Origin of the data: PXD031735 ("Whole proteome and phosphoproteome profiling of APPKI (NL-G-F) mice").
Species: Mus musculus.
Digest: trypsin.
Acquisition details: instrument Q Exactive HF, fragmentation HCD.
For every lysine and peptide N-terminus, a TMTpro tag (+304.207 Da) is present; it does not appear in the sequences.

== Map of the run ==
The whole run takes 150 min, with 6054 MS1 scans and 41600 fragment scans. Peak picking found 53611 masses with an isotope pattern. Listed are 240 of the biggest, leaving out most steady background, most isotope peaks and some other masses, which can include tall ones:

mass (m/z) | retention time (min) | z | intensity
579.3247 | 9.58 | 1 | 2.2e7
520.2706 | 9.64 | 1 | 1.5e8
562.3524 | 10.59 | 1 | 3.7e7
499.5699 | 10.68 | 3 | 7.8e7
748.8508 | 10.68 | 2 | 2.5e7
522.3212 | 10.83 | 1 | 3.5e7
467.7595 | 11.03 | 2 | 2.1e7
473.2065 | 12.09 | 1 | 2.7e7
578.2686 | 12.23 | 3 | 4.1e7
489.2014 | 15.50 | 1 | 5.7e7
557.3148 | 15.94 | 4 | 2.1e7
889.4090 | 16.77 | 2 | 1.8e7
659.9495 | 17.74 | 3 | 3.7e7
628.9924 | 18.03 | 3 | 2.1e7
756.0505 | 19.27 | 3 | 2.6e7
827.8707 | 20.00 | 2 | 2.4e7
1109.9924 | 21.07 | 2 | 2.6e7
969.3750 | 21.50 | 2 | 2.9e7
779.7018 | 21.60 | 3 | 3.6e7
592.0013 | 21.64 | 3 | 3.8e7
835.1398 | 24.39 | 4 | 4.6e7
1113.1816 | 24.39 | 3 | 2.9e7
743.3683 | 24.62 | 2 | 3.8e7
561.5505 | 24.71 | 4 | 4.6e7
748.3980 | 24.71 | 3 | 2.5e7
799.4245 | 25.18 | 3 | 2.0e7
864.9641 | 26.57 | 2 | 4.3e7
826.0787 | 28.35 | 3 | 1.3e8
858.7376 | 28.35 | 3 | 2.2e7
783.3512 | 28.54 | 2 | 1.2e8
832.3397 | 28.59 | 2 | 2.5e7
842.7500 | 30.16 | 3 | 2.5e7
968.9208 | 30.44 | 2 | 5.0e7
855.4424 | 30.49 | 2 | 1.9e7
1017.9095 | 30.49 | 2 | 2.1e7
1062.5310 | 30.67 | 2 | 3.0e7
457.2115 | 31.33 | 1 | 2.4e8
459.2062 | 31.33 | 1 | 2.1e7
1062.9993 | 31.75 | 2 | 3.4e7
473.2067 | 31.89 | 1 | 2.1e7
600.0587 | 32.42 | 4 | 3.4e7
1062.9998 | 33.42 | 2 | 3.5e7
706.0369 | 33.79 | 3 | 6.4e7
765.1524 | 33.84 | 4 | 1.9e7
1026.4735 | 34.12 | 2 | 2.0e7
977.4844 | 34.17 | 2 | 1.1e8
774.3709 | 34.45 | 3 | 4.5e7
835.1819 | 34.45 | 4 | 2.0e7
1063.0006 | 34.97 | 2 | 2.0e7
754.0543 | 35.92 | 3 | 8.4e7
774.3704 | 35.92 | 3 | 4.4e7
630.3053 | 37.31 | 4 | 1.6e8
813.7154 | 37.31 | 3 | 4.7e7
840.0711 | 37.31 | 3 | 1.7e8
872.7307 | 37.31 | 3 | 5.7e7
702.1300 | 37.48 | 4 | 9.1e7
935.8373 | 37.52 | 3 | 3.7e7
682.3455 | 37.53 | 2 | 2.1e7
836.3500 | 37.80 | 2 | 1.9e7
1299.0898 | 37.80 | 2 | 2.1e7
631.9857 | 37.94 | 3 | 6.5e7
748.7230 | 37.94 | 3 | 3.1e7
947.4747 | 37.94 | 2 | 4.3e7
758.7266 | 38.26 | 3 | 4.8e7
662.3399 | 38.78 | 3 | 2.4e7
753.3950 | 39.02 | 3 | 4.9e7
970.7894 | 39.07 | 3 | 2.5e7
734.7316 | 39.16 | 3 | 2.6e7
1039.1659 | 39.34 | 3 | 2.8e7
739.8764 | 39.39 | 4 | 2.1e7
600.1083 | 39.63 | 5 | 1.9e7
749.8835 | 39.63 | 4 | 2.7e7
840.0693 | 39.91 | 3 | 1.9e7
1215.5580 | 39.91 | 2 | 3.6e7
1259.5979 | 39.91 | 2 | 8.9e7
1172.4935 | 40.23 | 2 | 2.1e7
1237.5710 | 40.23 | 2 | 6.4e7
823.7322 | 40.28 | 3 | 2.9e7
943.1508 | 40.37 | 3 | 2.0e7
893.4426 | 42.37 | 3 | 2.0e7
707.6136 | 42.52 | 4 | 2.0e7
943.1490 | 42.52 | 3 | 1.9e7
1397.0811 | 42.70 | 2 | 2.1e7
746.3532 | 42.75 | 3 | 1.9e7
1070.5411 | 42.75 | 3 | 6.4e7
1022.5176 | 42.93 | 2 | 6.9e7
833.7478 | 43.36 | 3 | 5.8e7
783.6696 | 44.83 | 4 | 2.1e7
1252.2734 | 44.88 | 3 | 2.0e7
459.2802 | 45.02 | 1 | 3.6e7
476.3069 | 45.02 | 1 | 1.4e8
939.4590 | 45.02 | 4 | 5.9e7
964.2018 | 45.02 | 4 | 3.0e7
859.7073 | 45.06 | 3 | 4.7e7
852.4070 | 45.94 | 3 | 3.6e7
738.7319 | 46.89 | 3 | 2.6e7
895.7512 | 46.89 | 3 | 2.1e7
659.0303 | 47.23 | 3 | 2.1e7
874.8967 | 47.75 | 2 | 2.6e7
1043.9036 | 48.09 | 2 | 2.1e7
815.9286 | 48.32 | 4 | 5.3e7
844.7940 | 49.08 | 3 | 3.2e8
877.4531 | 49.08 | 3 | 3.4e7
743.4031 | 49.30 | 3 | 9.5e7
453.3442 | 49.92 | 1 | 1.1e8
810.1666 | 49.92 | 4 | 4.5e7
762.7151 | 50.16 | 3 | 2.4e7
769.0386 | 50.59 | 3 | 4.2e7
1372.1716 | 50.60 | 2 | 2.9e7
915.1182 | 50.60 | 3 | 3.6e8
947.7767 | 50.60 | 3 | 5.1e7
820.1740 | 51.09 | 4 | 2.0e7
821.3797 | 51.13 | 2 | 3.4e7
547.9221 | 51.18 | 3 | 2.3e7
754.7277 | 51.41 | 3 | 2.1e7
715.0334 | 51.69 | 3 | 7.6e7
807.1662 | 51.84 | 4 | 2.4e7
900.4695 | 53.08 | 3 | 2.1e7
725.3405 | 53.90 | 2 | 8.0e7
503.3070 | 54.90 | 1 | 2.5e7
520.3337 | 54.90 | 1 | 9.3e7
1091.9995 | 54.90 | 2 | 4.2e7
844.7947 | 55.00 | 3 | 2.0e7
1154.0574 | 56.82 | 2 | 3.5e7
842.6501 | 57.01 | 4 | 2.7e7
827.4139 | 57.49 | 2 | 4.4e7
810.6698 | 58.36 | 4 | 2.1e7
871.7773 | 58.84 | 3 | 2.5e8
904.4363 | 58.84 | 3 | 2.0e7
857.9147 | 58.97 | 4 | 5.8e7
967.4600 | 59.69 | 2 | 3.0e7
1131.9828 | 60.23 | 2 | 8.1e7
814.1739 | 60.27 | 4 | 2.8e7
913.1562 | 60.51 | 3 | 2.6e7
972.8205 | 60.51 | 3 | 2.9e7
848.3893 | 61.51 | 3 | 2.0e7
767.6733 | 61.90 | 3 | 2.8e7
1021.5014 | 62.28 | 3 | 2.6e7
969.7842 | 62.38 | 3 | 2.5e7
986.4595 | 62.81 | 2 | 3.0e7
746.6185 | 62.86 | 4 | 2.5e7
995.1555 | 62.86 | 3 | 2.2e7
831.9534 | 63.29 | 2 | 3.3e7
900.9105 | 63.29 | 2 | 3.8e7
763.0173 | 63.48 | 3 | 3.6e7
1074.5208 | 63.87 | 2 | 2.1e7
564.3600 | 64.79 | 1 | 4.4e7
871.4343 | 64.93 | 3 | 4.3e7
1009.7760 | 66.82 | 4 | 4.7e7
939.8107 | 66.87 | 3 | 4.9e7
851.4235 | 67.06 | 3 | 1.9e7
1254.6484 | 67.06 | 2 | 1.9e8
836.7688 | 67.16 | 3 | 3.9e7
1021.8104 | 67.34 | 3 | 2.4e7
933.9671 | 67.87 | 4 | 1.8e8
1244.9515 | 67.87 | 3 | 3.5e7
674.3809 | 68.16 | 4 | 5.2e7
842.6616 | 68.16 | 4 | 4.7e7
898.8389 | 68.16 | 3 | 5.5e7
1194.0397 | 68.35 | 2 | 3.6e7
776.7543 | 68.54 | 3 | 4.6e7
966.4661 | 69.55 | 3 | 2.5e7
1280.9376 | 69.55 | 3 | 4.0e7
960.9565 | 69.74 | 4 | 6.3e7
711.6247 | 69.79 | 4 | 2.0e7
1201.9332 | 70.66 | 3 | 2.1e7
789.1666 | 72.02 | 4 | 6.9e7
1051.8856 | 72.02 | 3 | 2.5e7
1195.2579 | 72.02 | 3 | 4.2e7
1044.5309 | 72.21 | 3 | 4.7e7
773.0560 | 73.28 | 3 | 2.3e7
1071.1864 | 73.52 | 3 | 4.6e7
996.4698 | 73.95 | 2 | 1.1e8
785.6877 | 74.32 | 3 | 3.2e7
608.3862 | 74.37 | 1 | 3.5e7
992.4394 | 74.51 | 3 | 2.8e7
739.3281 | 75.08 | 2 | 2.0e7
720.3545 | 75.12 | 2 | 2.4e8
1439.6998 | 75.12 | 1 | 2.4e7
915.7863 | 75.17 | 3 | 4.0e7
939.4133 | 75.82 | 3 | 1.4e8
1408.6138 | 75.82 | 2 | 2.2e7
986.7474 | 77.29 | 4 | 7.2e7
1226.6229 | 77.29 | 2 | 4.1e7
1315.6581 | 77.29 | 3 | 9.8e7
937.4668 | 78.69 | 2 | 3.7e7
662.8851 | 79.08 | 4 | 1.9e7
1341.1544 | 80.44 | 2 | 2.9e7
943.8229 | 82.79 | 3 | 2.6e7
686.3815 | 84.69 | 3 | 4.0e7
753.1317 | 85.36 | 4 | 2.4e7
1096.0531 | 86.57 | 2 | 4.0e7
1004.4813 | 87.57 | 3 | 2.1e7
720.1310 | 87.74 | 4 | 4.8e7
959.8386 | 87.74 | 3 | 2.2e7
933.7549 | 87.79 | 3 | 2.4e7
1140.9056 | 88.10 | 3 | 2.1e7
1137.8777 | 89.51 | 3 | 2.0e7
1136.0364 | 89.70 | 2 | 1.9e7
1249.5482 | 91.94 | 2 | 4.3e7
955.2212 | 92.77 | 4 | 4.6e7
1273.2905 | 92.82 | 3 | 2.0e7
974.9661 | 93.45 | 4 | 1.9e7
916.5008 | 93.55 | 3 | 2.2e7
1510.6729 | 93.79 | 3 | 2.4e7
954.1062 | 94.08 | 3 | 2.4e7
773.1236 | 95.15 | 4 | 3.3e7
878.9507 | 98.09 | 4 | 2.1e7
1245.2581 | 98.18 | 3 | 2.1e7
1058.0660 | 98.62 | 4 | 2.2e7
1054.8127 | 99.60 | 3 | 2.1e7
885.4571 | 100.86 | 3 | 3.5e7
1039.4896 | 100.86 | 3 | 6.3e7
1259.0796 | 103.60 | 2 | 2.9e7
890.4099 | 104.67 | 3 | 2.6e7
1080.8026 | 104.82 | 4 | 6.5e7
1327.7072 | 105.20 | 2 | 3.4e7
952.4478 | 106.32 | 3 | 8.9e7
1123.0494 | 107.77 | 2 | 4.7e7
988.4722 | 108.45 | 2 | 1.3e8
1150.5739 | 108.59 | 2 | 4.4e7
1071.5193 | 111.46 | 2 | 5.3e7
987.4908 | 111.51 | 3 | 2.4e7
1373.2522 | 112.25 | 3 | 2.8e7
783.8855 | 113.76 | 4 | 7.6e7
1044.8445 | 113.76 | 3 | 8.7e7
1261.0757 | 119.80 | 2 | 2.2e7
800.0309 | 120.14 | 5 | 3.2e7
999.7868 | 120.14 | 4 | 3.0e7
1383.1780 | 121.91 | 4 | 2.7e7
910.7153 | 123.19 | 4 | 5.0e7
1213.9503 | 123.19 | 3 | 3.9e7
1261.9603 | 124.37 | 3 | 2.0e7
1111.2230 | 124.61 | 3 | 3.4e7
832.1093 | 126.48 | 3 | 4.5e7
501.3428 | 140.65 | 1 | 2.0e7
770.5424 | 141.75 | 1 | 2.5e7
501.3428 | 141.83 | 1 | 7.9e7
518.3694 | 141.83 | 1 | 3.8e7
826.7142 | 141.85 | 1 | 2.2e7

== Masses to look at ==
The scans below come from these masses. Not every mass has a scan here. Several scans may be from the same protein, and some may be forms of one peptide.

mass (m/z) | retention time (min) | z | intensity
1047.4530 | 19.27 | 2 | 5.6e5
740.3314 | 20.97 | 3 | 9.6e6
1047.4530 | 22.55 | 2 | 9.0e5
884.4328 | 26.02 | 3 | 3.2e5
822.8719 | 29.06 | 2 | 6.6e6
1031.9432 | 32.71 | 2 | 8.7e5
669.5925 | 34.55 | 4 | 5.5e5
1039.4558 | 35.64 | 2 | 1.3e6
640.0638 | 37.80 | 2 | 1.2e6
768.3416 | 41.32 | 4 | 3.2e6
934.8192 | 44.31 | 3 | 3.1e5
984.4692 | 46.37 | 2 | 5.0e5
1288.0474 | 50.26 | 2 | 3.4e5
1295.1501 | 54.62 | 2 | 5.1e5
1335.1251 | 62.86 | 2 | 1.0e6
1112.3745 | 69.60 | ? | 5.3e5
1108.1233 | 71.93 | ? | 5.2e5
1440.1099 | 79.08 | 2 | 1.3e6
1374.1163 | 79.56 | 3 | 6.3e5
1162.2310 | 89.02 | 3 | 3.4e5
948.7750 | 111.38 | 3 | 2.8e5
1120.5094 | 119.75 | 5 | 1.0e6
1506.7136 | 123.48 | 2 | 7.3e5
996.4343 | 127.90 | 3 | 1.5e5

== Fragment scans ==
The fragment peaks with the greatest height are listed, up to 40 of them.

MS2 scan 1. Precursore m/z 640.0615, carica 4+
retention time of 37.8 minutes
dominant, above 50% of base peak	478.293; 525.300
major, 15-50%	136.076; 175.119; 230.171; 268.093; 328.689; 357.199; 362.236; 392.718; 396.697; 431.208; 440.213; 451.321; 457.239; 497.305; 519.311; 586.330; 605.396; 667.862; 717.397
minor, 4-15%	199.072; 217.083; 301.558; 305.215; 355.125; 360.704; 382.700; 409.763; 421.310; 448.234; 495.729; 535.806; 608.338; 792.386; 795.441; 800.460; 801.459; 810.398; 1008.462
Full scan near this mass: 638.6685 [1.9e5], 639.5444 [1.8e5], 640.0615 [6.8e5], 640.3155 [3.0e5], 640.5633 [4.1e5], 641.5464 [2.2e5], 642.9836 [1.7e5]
Fragment assignments:
451.321 y1
605.396 y3
409.763 y5 2+
478.293 y6 2+
535.806 y7 2+
586.330 y8 2+
667.862 y9 2+
717.397 y10 2+
362.236 b1
525.300 b2
1008.462 y15-NH3 2+
608.338 b3-H3PO4
810.398 b5-H3PO4
497.305 a2
199.072 SE-H2O internal
217.083 SE internal
136.076 imm Y
305.215 tag ion
ID: GYT(+79.97)SDSEVYTDHGRPGK [0.40]; GYTS(+79.97)DSEVYTDHGRPGK [0.40]; GYTSDS(+79.97)EVYTDHGRPGK [0.15]
The site of the modification is ambiguous.
Protein: Golgi-specific brefeldin A-resistance guanine nucleotide exchange factor 1 (Gbf1, Q6DFZ1)

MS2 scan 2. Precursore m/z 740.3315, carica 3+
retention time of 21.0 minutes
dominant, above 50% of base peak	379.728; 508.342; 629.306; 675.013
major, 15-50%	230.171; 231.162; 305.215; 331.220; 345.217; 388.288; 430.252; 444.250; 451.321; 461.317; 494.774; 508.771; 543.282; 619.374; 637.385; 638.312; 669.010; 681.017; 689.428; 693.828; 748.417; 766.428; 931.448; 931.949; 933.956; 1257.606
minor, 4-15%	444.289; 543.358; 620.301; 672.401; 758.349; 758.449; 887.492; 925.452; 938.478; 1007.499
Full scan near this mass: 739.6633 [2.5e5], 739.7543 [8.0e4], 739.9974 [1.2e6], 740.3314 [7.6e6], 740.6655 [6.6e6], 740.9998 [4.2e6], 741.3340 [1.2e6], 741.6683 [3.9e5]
Fragment assignments:
451.321 y1
508.342 y2
637.385 y3
766.428 y4
938.478 y6
461.317 b1
231.162 b1 2+
689.428 b3
345.217 b3 2+
619.374 y3-H2O
748.417 y4-H2O
1007.499 y7-H3PO4
543.358 b2-NH3
672.401 b3-NH3
758.449 b4-H3PO4
379.728 b4-H3PO4 2+
887.492 b5-H3PO4
444.250 b5-H3PO4 2+
508.771 b6-H3PO4 2+
305.215 tag ion
ID: RVES(+79.97)EES(+79.97)GDEEGK [0.99]
Protein: Protein phosphatase 1 regulatory subunit 7 (Ppp1r7, Q3UM45)

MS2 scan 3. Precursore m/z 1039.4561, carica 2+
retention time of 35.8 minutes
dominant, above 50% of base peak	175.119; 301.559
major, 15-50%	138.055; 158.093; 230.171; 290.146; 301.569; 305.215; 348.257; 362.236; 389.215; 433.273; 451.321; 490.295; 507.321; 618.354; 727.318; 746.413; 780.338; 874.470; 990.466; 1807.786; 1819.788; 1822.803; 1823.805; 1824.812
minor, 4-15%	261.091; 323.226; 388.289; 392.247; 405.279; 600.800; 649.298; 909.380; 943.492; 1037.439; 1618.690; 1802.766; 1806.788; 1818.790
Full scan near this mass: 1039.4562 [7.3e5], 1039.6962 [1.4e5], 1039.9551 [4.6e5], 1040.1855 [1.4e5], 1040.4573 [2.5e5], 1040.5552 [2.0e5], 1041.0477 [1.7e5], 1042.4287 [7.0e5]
Fragment assignments:
175.119 y1
290.146 y2
389.215 y3
649.298 y5
780.338 y6
909.380 y7
1037.439 y8
362.236 b1
433.273 b2
490.295 b3
618.354 b4
746.413 b5
874.470 b6
158.093 y1-NH3
1618.690 y14-H3PO4
943.492 b7-H3PO4
405.279 a2
990.466 precursor-H3PO4 2+
261.091 EM internal
305.215 tag ion
ID: GAGQQQS(+79.97)QEMMEVDR [0.99]
Protein: Protein phosphatase 1 regulatory subunit 7 (Ppp1r7, Q3UM45)

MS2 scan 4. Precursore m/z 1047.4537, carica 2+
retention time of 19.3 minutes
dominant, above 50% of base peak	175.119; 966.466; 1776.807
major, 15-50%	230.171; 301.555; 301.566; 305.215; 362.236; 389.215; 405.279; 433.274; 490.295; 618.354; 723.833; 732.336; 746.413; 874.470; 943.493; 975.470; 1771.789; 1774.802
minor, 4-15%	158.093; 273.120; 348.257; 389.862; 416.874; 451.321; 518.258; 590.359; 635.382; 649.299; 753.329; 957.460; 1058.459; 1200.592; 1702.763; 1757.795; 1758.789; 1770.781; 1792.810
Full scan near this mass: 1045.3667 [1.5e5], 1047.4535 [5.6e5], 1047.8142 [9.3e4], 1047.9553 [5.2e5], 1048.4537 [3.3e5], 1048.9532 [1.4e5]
Against scan 3, this peptide measures about 16.00 Da heavier. Shared peaks include that scan's b2, b3, b4, b5, b6, y1, y3 and y5.
Fragment assignments:
175.119 y1
389.215 y3
518.258 y4
649.299 y5
362.236 b1
433.274 b2
490.295 b3
618.354 b4
746.413 b5
874.470 b6
158.093 y1-NH3
273.120 y2-NH3
732.336 y6-CH4SO
943.493 b7-H3PO4
1200.592 b9-H3PO4
405.279 a2
590.359 a4
305.215 tag ion
ID: GAGQQQS(+79.97)QEM(+15.99)MEVDR [0.90]; GAGQQQS(+79.97)QEMM(+15.99)EVDR [0.05]
The site of the modification is ambiguous.
Protein: Protein phosphatase 1 regulatory subunit 7 (Ppp1r7, Q3UM45)

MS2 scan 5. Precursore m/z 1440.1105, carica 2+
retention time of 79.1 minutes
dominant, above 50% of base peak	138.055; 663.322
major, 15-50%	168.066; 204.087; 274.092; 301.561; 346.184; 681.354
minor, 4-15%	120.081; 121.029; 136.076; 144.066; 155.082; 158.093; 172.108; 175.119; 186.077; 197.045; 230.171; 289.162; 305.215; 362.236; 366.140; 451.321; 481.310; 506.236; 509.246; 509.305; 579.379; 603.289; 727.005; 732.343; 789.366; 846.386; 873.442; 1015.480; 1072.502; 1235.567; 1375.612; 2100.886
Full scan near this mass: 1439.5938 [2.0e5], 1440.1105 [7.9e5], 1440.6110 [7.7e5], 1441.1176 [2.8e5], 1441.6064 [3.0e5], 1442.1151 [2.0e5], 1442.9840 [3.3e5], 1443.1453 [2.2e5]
Fragment assignments:
175.119 y1
289.162 y3
346.184 y4
509.246 y5
663.322 y7
362.236 b1
509.305 b2
681.354 b4
1015.480 b7
1072.502 b8
1235.567 b9
158.093 y1-NH3
732.343 y8-H3PO4
789.366 y9-H3PO4
846.386 y10-H3PO4
1375.612 y16-H3PO4
2100.886 y24-H3PO4
481.310 a2
155.082 GP internal
120.081 imm F
136.076 imm Y
305.215 tag ion
ID: GFGDGYNGYGGGPGGGNFGGS(+79.97)PGYGGGR [0.99]
Protein: Heterogeneous nuclear ribonucleoproteins A2/B1 (Hnrnpa2b1, O88569)

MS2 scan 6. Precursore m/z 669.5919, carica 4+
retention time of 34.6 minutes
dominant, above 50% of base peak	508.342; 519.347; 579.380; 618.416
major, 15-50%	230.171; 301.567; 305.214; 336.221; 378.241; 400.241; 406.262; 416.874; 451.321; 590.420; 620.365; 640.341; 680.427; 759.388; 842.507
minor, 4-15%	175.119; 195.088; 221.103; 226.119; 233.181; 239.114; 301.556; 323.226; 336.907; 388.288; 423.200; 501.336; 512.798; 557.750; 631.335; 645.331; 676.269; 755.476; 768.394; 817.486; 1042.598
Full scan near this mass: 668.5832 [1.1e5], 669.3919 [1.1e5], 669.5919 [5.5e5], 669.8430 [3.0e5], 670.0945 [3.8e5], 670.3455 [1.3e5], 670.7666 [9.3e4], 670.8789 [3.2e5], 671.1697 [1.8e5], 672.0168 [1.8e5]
Fragment assignments:
451.321 y1
508.342 y2
579.380 y3
680.427 y4
817.486 y5
1042.598 y7
406.262 b1
519.347 b2
618.416 b3
755.476 b4
378.241 b4 2+
842.507 b5
400.241 y5-H2O 2+
512.798 y7-H2O 2+
501.336 b2-H2O
768.394 b12-H3PO4 2+
590.420 a3
195.088 GH internal
221.103 HT-H2O internal
226.119 PQ internal
239.114 HT internal
423.200 DGHI internal
305.214 tag ion
ID: TLVHSSS(+79.97)DGHIDPQHTAGK [0.55]; TLVHSS(+79.97)SDGHIDPQHTAGK [0.40]
The site of the modification is ambiguous.
Protein: TGF-beta-activated kinase 1 and MAP3K7-binding protein 3 (Tab3, Q571K4)

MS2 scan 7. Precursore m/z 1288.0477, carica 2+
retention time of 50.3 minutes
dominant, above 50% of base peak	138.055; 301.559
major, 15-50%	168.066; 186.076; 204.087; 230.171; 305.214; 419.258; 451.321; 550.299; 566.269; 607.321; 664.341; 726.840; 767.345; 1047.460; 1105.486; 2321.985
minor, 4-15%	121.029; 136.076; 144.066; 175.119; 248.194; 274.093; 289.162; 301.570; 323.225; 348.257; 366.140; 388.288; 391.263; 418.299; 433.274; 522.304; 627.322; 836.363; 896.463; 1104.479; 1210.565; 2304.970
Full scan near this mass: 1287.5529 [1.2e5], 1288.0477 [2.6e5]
Fragment assignments:
175.119 y1
289.162 y3
566.269 y6
767.345 y9
419.258 b1
550.299 b2
607.321 b3
664.341 b4
836.363 y10-H3PO4
1047.460 y13-H3PO4
1104.479 y14-H3PO4
391.263 a1
522.304 a2
136.076 imm Y
305.214 tag ion
1105.486 y14-H3PO4 isotope
ID: NMGGPYGGGNYGPGGS(+79.97)GGSGGYGGR via the M+1 peak [0.85]; another sequence or form [0.15]
Protein: Heterogeneous nuclear ribonucleoproteins A2/B1 (Hnrnpa2b1, O88569)

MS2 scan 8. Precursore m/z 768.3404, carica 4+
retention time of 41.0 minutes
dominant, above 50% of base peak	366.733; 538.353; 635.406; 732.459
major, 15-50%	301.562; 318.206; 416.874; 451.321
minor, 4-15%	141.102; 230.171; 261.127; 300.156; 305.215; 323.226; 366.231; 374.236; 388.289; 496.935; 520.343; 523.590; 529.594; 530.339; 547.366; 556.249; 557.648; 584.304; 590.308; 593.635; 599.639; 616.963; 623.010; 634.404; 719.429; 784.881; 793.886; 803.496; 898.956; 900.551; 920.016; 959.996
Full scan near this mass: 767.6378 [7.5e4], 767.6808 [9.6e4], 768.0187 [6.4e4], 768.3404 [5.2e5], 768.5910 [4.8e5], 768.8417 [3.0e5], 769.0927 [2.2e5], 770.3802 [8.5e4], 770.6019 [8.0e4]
Fragment assignments: nothing assigned
ID: no reliable match

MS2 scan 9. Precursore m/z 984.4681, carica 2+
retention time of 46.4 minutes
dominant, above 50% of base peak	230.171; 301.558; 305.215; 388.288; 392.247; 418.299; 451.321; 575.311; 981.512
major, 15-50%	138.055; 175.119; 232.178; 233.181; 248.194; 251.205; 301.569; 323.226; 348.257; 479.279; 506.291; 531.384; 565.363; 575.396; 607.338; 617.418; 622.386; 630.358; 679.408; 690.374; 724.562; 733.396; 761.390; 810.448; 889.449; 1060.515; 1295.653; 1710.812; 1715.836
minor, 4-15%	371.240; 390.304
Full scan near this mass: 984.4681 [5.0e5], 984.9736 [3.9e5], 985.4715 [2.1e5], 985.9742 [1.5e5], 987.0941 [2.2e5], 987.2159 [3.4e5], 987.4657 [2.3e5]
Fragment assignments:
451.321 y1
565.363 y2
622.386 y3
679.408 y4
810.448 y5
981.512 y7
1295.653 y9
392.247 b1
506.291 b2
575.311 b3-H3PO4
761.390 b4-H3PO4
889.449 b5-H3PO4
1060.515 b7-H3PO4
305.215 tag ion
ID: SNS(+79.97)WQGNMGGNK [0.99]
Protein: Disintegrin and metalloproteinase domain-containing protein 22 (Adam22, Q9R1V6)

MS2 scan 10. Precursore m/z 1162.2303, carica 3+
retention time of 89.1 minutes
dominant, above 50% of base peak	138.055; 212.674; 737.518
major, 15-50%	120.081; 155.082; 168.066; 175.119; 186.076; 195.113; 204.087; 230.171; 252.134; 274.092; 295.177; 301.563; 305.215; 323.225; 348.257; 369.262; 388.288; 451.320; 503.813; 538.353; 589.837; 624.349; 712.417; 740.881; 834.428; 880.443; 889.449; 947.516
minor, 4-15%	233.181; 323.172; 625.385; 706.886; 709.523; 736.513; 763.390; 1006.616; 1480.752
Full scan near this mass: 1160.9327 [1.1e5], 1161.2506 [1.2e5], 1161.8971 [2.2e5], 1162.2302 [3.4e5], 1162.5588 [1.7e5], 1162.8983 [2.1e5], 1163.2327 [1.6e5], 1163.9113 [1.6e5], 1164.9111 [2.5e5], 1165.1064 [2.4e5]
Fragment assignments:
451.320 y1
538.353 y2
625.385 y3
712.417 y4
1480.752 y13
740.881 y13 2+
737.518 b1
369.262 b1 2+
1006.616 b4
503.813 b4 2+
589.837 b6 2+
624.349 b7-H3PO4 2+
880.443 b11-H3PO4 2+
709.523 a1
252.134 PPG internal
120.081 imm F
305.215 tag ion
ID: KPGDGDS(+79.97)FYSDFPPGGSTNSASSSK [0.65]; KPGDGDSFYS(+79.97)DFPPGGSTNSASSSK [0.25]; another sequence or form [0.10]
The site of the modification is ambiguous.
Protein: Disintegrin and metalloproteinase domain-containing protein 22 (Adam22, Q9R1V6)

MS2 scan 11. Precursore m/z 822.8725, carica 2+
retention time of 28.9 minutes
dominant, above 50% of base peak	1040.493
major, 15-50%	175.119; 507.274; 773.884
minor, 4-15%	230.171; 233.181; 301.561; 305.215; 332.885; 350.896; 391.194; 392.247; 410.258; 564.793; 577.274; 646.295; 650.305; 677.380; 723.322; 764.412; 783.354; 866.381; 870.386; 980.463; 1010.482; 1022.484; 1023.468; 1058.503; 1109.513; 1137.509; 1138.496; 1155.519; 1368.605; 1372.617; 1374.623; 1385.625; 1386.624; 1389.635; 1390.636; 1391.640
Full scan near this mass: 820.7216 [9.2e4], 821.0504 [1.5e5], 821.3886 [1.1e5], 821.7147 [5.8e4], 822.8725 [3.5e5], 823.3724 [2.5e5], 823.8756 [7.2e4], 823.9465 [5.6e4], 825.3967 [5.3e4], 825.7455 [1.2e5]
Fragment assignments:
175.119 y1
391.194 y3
577.274 y4
392.247 b1
507.274 b2
677.380 b4
646.295 y5-H2O
783.354 y6-H2O
870.386 y7-H3PO4
1040.493 y9-H3PO4
1155.519 y10-H3PO4
773.884 precursor-H3PO4 2+
305.215 tag ion
ID: SN(+0.98)GLS(+79.97)HSWSER [0.80]; another sequence or form [0.20]
Protein: Disintegrin and metalloproteinase domain-containing protein 22 (Adam22, Q9R1V6), if the peptide is right

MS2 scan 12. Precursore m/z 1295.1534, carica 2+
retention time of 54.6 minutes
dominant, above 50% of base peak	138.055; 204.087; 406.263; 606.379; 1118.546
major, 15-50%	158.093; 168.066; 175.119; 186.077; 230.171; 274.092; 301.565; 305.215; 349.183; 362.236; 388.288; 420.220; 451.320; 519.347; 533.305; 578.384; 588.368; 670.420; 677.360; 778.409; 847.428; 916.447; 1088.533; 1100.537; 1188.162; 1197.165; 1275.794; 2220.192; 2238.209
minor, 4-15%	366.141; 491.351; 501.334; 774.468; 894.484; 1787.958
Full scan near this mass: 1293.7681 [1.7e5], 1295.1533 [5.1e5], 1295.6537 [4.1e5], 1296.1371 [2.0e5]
Fragment assignments:
175.119 y1
349.183 y3
420.220 y4
533.305 y5
677.360 y7
778.409 y8
406.263 b1
519.347 b2
606.379 b3
774.468 b5
158.093 y1-NH3
847.428 y9-H3PO4
1118.546 y12-H3PO4
501.334 b2-H2O
588.368 b3-H2O
1275.794 b7-H3PO4
491.351 a2
578.384 a3
305.215 tag ion
ID: TLSPAKS(+79.97)PSSS(+79.97)TGSIASSR [0.70]; TLSPAKS(+79.97)PS(+79.97)SSTGSIASSR [0.10]; TLSPAKS(+79.97)PSS(+79.97)STGSIASSR [0.10]; TLSPAKS(+79.97)PSSST(+79.97)GSIASSR [0.05]
The site of the modification is ambiguous.
Protein: Disintegrin and metalloproteinase domain-containing protein 22 (Adam22, Q9R1V6)

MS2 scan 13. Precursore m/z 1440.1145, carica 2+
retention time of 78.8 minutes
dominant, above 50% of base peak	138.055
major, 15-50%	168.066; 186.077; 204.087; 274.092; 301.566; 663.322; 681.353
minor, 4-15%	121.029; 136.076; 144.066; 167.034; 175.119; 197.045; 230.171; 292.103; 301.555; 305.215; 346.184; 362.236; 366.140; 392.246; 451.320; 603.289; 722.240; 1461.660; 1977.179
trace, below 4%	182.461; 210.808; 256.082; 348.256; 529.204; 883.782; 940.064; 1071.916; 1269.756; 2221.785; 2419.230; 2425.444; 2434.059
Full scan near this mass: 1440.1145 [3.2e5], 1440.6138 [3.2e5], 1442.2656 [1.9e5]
Same precursor as scan 5 and at about the same time. The peaks in common include scan 5's b1, b4, y1, y4 and y7.
Fragment assignments:
175.119 y1
346.184 y4
663.322 y7
362.236 b1
681.353 b4
136.076 imm Y
305.215 tag ion
ID: GFGDGYNGYGGGPGGGNFGGS(+79.97)PGYGGGR [0.50]; another sequence or form [0.50]
Protein: Heterogeneous nuclear ribonucleoproteins A2/B1 (Hnrnpa2b1, O88569), if the peptide is right

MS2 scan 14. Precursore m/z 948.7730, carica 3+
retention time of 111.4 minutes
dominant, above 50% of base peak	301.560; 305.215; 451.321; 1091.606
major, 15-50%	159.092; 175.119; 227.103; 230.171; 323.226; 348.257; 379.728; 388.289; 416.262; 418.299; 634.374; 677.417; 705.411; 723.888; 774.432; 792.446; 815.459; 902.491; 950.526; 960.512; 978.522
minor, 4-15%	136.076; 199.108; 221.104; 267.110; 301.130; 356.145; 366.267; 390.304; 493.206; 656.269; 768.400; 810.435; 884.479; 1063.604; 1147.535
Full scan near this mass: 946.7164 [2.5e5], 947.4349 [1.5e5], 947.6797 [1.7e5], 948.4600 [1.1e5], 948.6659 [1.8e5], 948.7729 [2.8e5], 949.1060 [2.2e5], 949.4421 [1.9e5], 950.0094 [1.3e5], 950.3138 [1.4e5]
Fragment assignments:
451.321 y1
677.417 y3
418.299 b1
634.374 b3
705.411 b4
792.446 b5
978.522 b6
1091.606 b7
774.432 b5-H2O
960.512 b6-H2O
390.304 a1
950.526 a6
199.108 PE-CO internal
227.103 PE internal
267.110 EH internal
301.130 HY internal
356.145 PEE internal
493.206 PEEH internal
656.269 PEEHY internal
136.076 imm Y
159.092 imm W
305.215 tag ion
ID: ISEASWLPEEHYS(+79.97)SS(+79.97)PEK [0.25]; ISEASWLPEEHY(+79.97)SSS(+79.97)PEK [0.25]; ISEASWLPEEHYSS(+79.97)S(+79.97)PEK [0.20]; ISEASWLPEEHY(+79.97)S(+79.97)SSPEK [0.05]; another sequence or form [0.25]
The site of the modification is ambiguous.
Protein: DmX-like protein 1 (Dmxl1, Q6PNC0), if the peptide is right

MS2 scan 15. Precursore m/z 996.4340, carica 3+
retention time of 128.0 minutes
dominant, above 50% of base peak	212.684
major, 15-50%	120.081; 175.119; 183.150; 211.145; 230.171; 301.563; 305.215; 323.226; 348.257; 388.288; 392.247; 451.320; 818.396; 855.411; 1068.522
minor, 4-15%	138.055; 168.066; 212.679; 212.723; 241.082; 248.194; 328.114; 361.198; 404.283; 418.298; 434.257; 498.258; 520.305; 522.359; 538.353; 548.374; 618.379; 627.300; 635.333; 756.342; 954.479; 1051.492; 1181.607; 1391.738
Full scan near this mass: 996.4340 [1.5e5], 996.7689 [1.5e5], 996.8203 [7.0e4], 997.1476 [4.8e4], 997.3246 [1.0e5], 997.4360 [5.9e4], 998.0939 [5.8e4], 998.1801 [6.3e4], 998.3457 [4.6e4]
Fragment assignments:
175.119 y1
361.198 y2
498.258 y3
627.300 y4
756.342 y5
855.411 y6
954.479 y7
1068.522 y8
1181.607 y9
1391.738 y11
392.247 b1
520.305 b2
635.333 b3
1051.492 y8-NH3
328.114 PDD internal
305.215 tag ion
ID: SQDS(+79.97)NS(+79.97)GPDDEPLLNVVEEHWR [0.99]
Protein: Reticulon-2 (Rtn2, O70622)

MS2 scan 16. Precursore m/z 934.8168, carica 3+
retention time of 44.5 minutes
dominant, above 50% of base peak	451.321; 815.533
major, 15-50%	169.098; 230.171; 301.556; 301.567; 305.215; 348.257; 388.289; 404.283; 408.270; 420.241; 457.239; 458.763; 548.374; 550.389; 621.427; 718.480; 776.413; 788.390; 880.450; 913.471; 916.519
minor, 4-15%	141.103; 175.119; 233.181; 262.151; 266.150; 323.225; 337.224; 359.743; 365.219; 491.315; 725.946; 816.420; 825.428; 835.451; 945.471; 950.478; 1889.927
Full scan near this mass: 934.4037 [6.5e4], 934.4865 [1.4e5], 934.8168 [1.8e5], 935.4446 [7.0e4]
Fragment assignments:
451.321 y1
550.389 y2
621.427 y3
718.480 y4
359.743 y4 2+
815.533 y5
408.270 y5 2+
404.283 b1
491.315 b2
916.519 b6-H3PO4
458.763 b6-H3PO4 2+
816.420 b14-H3PO4 2+
880.450 b15-H3PO4 2+
141.103 PA-CO internal
169.098 PA internal
266.150 PPA internal
365.219 PPAV internal
305.215 tag ion
ID: VSARES(+79.97)PVSSSSGNQEPPAVK via the M+1 peak [0.95]
Protein: DmX-like protein 1 (Dmxl1, Q6PNC0)

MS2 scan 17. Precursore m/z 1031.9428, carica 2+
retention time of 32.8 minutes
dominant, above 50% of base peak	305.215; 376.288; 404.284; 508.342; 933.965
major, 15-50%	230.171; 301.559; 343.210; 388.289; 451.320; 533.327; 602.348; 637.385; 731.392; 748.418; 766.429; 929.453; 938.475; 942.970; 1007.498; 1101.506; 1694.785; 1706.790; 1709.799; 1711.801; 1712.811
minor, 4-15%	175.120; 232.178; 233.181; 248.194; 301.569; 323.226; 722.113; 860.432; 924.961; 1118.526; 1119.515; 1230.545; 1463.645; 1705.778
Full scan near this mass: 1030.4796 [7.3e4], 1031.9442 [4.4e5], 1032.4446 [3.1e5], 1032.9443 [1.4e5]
Compared with scan 2, this peptide measures about 156.10 Da lighter. The peaks in common include that scan's y1, y2, y3, y4 and y6. Moved by the same mass: that scan's b3 to 533.327 (b2 here).
Fragment assignments:
451.320 y1
508.342 y2
637.385 y3
766.429 y4
938.475 y6
404.284 b1
533.327 b2
748.418 y4-H2O
1007.498 y7-H3PO4
602.348 b3-H3PO4
731.392 b4-H3PO4
860.432 b5-H3PO4
376.288 a1
305.215 tag ion
ID: VES(+79.97)EES(+79.97)GDEEGK [0.99]
Protein: Protein phosphatase 1 regulatory subunit 7 (Ppp1r7, Q3UM45)

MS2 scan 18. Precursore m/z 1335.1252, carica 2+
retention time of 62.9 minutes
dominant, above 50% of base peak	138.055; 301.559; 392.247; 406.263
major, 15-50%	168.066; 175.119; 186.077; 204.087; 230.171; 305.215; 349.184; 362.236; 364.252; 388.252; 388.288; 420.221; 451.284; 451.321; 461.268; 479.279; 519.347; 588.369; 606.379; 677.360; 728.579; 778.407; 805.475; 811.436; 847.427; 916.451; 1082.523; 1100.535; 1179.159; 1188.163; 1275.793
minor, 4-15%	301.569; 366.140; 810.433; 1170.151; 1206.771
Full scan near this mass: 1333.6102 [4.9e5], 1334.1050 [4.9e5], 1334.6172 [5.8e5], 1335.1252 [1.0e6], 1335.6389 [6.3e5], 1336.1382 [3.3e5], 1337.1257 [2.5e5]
Fragment assignments:
175.119 y1
349.184 y3
420.221 y4
677.360 y7
778.407 y8
406.263 b1
519.347 b2
606.379 b3
1206.771 b6
847.427 y9-H3PO4
588.369 b3-H2O
1275.793 b7-H3PO4
305.215 tag ion
ID: TLSPAKS(+79.97)PSS(+79.97)S(+79.97)TGSIASSR [0.55]; TLSPAKS(+79.97)PS(+79.97)SS(+79.97)TGSIASSR [0.25]; TLSPAKS(+79.97)PSS(+79.97)ST(+79.97)GSIASSR [0.05]; another sequence or form [0.15]
The site of the modification is ambiguous.
Protein: Disintegrin and metalloproteinase domain-containing protein 22 (Adam22, Q9R1V6)

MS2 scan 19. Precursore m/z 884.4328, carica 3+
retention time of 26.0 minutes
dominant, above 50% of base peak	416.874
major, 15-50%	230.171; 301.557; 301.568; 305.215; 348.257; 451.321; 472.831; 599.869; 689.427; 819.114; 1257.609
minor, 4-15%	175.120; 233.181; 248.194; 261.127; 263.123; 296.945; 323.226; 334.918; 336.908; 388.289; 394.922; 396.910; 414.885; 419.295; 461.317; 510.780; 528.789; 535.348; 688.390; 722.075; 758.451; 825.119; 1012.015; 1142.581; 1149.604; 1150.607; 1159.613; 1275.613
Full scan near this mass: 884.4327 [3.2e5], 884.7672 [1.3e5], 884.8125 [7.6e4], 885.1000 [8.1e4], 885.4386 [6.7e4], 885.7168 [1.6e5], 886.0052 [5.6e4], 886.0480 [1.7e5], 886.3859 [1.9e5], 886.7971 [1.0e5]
Against scan 2, the neutral mass is about 432.30 Da heavier. Recurring here: scan 2's b1, b3 and y1.
Fragment assignments:
451.321 y1
535.348 y4 2+
599.869 y5 2+
461.317 b1
689.427 b3
758.451 b4-H3PO4
305.215 tag ion
ID: RVES(+79.97)EES(+79.97)GDEEGKK [0.90]
Protein: Protein phosphatase 1 regulatory subunit 7 (Ppp1r7, Q3UM45)

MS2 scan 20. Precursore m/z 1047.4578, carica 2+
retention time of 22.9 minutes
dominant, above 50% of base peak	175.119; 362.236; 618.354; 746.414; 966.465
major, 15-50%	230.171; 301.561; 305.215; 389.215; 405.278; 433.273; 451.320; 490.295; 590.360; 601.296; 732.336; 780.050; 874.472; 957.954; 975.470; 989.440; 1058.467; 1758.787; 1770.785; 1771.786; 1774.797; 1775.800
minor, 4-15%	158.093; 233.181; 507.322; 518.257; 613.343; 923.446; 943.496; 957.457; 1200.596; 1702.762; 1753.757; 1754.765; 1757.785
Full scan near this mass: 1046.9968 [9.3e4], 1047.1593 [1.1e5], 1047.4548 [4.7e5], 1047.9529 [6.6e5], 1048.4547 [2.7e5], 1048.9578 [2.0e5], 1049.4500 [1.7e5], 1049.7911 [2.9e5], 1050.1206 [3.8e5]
The same precursor as scan 4, but 4 min later. Shared peaks include scan 4's b2, b3, b4, b5, b6, y1, y3 and y4.
Fragment assignments:
175.119 y1
389.215 y3
518.257 y4
362.236 b1
433.273 b2
490.295 b3
618.354 b4
746.414 b5
874.472 b6
158.093 y1-NH3
732.336 y6-CH4SO
989.440 y8-CH4SO
943.496 b7-H3PO4
1200.596 b9-H3PO4
405.278 a2
590.360 a4
305.215 tag ion
ID: GAGQQQS(+79.97)QEM(+15.99)MEVDR [0.50]; GAGQQQS(+79.97)QEMM(+15.99)EVDR [0.50]
The site of the modification is ambiguous.
Protein: Protein phosphatase 1 regulatory subunit 7 (Ppp1r7, Q3UM45)

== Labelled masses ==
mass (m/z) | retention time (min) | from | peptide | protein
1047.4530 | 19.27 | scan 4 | GAGQQQS(+79.97)QEM(+15.99)MEVDR (site uncertain) | Ppp1r7
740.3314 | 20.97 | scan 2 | RVES(+79.97)EES(+79.97)GDEEGK | Ppp1r7
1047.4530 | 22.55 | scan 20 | GAGQQQS(+79.97)QEM(+15.99)MEVDR (site uncertain) | Ppp1r7
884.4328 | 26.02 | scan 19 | RVES(+79.97)EES(+79.97)GDEEGKK | Ppp1r7
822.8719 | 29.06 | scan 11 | SN(+0.98)GLS(+79.97)HSWSER (uncertain) | Adam22, if the peptide is right
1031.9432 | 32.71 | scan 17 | VES(+79.97)EES(+79.97)GDEEGK | Ppp1r7
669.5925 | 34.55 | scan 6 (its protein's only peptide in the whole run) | TLVHSSS(+79.97)DGHIDPQHTAGK (site uncertain) | Tab3 (rests on one peptide)
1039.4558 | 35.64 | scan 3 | GAGQQQS(+79.97)QEMMEVDR | Ppp1r7
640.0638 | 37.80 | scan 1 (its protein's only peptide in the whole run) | GYT(+79.97)SDSEVYTDHGRPGK (site uncertain) | Gbf1 (rests on one peptide)
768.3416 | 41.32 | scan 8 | unknown | -
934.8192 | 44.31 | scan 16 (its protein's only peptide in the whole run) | VSARES(+79.97)PVSSSSGNQEPPAVK via the M+1 peak | Dmxl1 (rests on one peptide)
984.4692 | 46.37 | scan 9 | SNS(+79.97)WQGNMGGNK | Adam22
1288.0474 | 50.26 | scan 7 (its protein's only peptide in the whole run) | NMGGPYGGGNYGPGGS(+79.97)GGSGGYGGR via the M+1 peak | Hnrnpa2b1 (rests on one peptide)
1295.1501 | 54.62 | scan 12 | TLSPAKS(+79.97)PSSS(+79.97)TGSIASSR (site uncertain) | Adam22
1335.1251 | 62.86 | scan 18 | TLSPAKS(+79.97)PSS(+79.97)S(+79.97)TGSIASSR (site uncertain) | Adam22
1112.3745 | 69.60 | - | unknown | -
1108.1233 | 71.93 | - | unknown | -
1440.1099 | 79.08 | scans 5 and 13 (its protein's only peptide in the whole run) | GFGDGYNGYGGGPGGGNFGGS(+79.97)PGYGGGR | Hnrnpa2b1 (rests on one peptide)
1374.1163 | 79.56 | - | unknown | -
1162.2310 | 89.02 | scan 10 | KPGDGDS(+79.97)FYSDFPPGGSTNSASSSK (site uncertain) | Adam22
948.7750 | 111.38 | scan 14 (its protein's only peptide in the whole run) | ISEASWLPEEHYS(+79.97)SS(+79.97)PEK (only a guess) | Dmxl1, if the peptide is right (rests on one peptide)
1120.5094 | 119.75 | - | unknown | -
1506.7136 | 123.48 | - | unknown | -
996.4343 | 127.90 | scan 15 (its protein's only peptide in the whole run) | SQDS(+79.97)NS(+79.97)GPDDEPLLNVVEEHWR | Rtn2 (rests on one peptide)

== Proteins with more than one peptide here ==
- Scans 2, 3, 4, 17, 19 and 20: 4 peptides of Protein phosphatase 1 regulatory subunit 7 (Ppp1r7, Q3UM45). These scans cover residues 6-34 of its 361 residues.
- Scans 5 and 7: 2 peptides of Heterogeneous nuclear ribonucleoproteins A2/B1 (Hnrnpa2b1, O88569). These scans cover residues 239-266 and 326-350 of its 353 residues. Scan 13 may belong here too.
- Scans 9, 10, 12 and 18: 3 peptides of Disintegrin and metalloproteinase domain-containing protein 22 (Adam22, Q9R1V6). These scans cover residues 775-799, 830-841 and 858-876 of its 904 residues. Scan 11 may belong here too.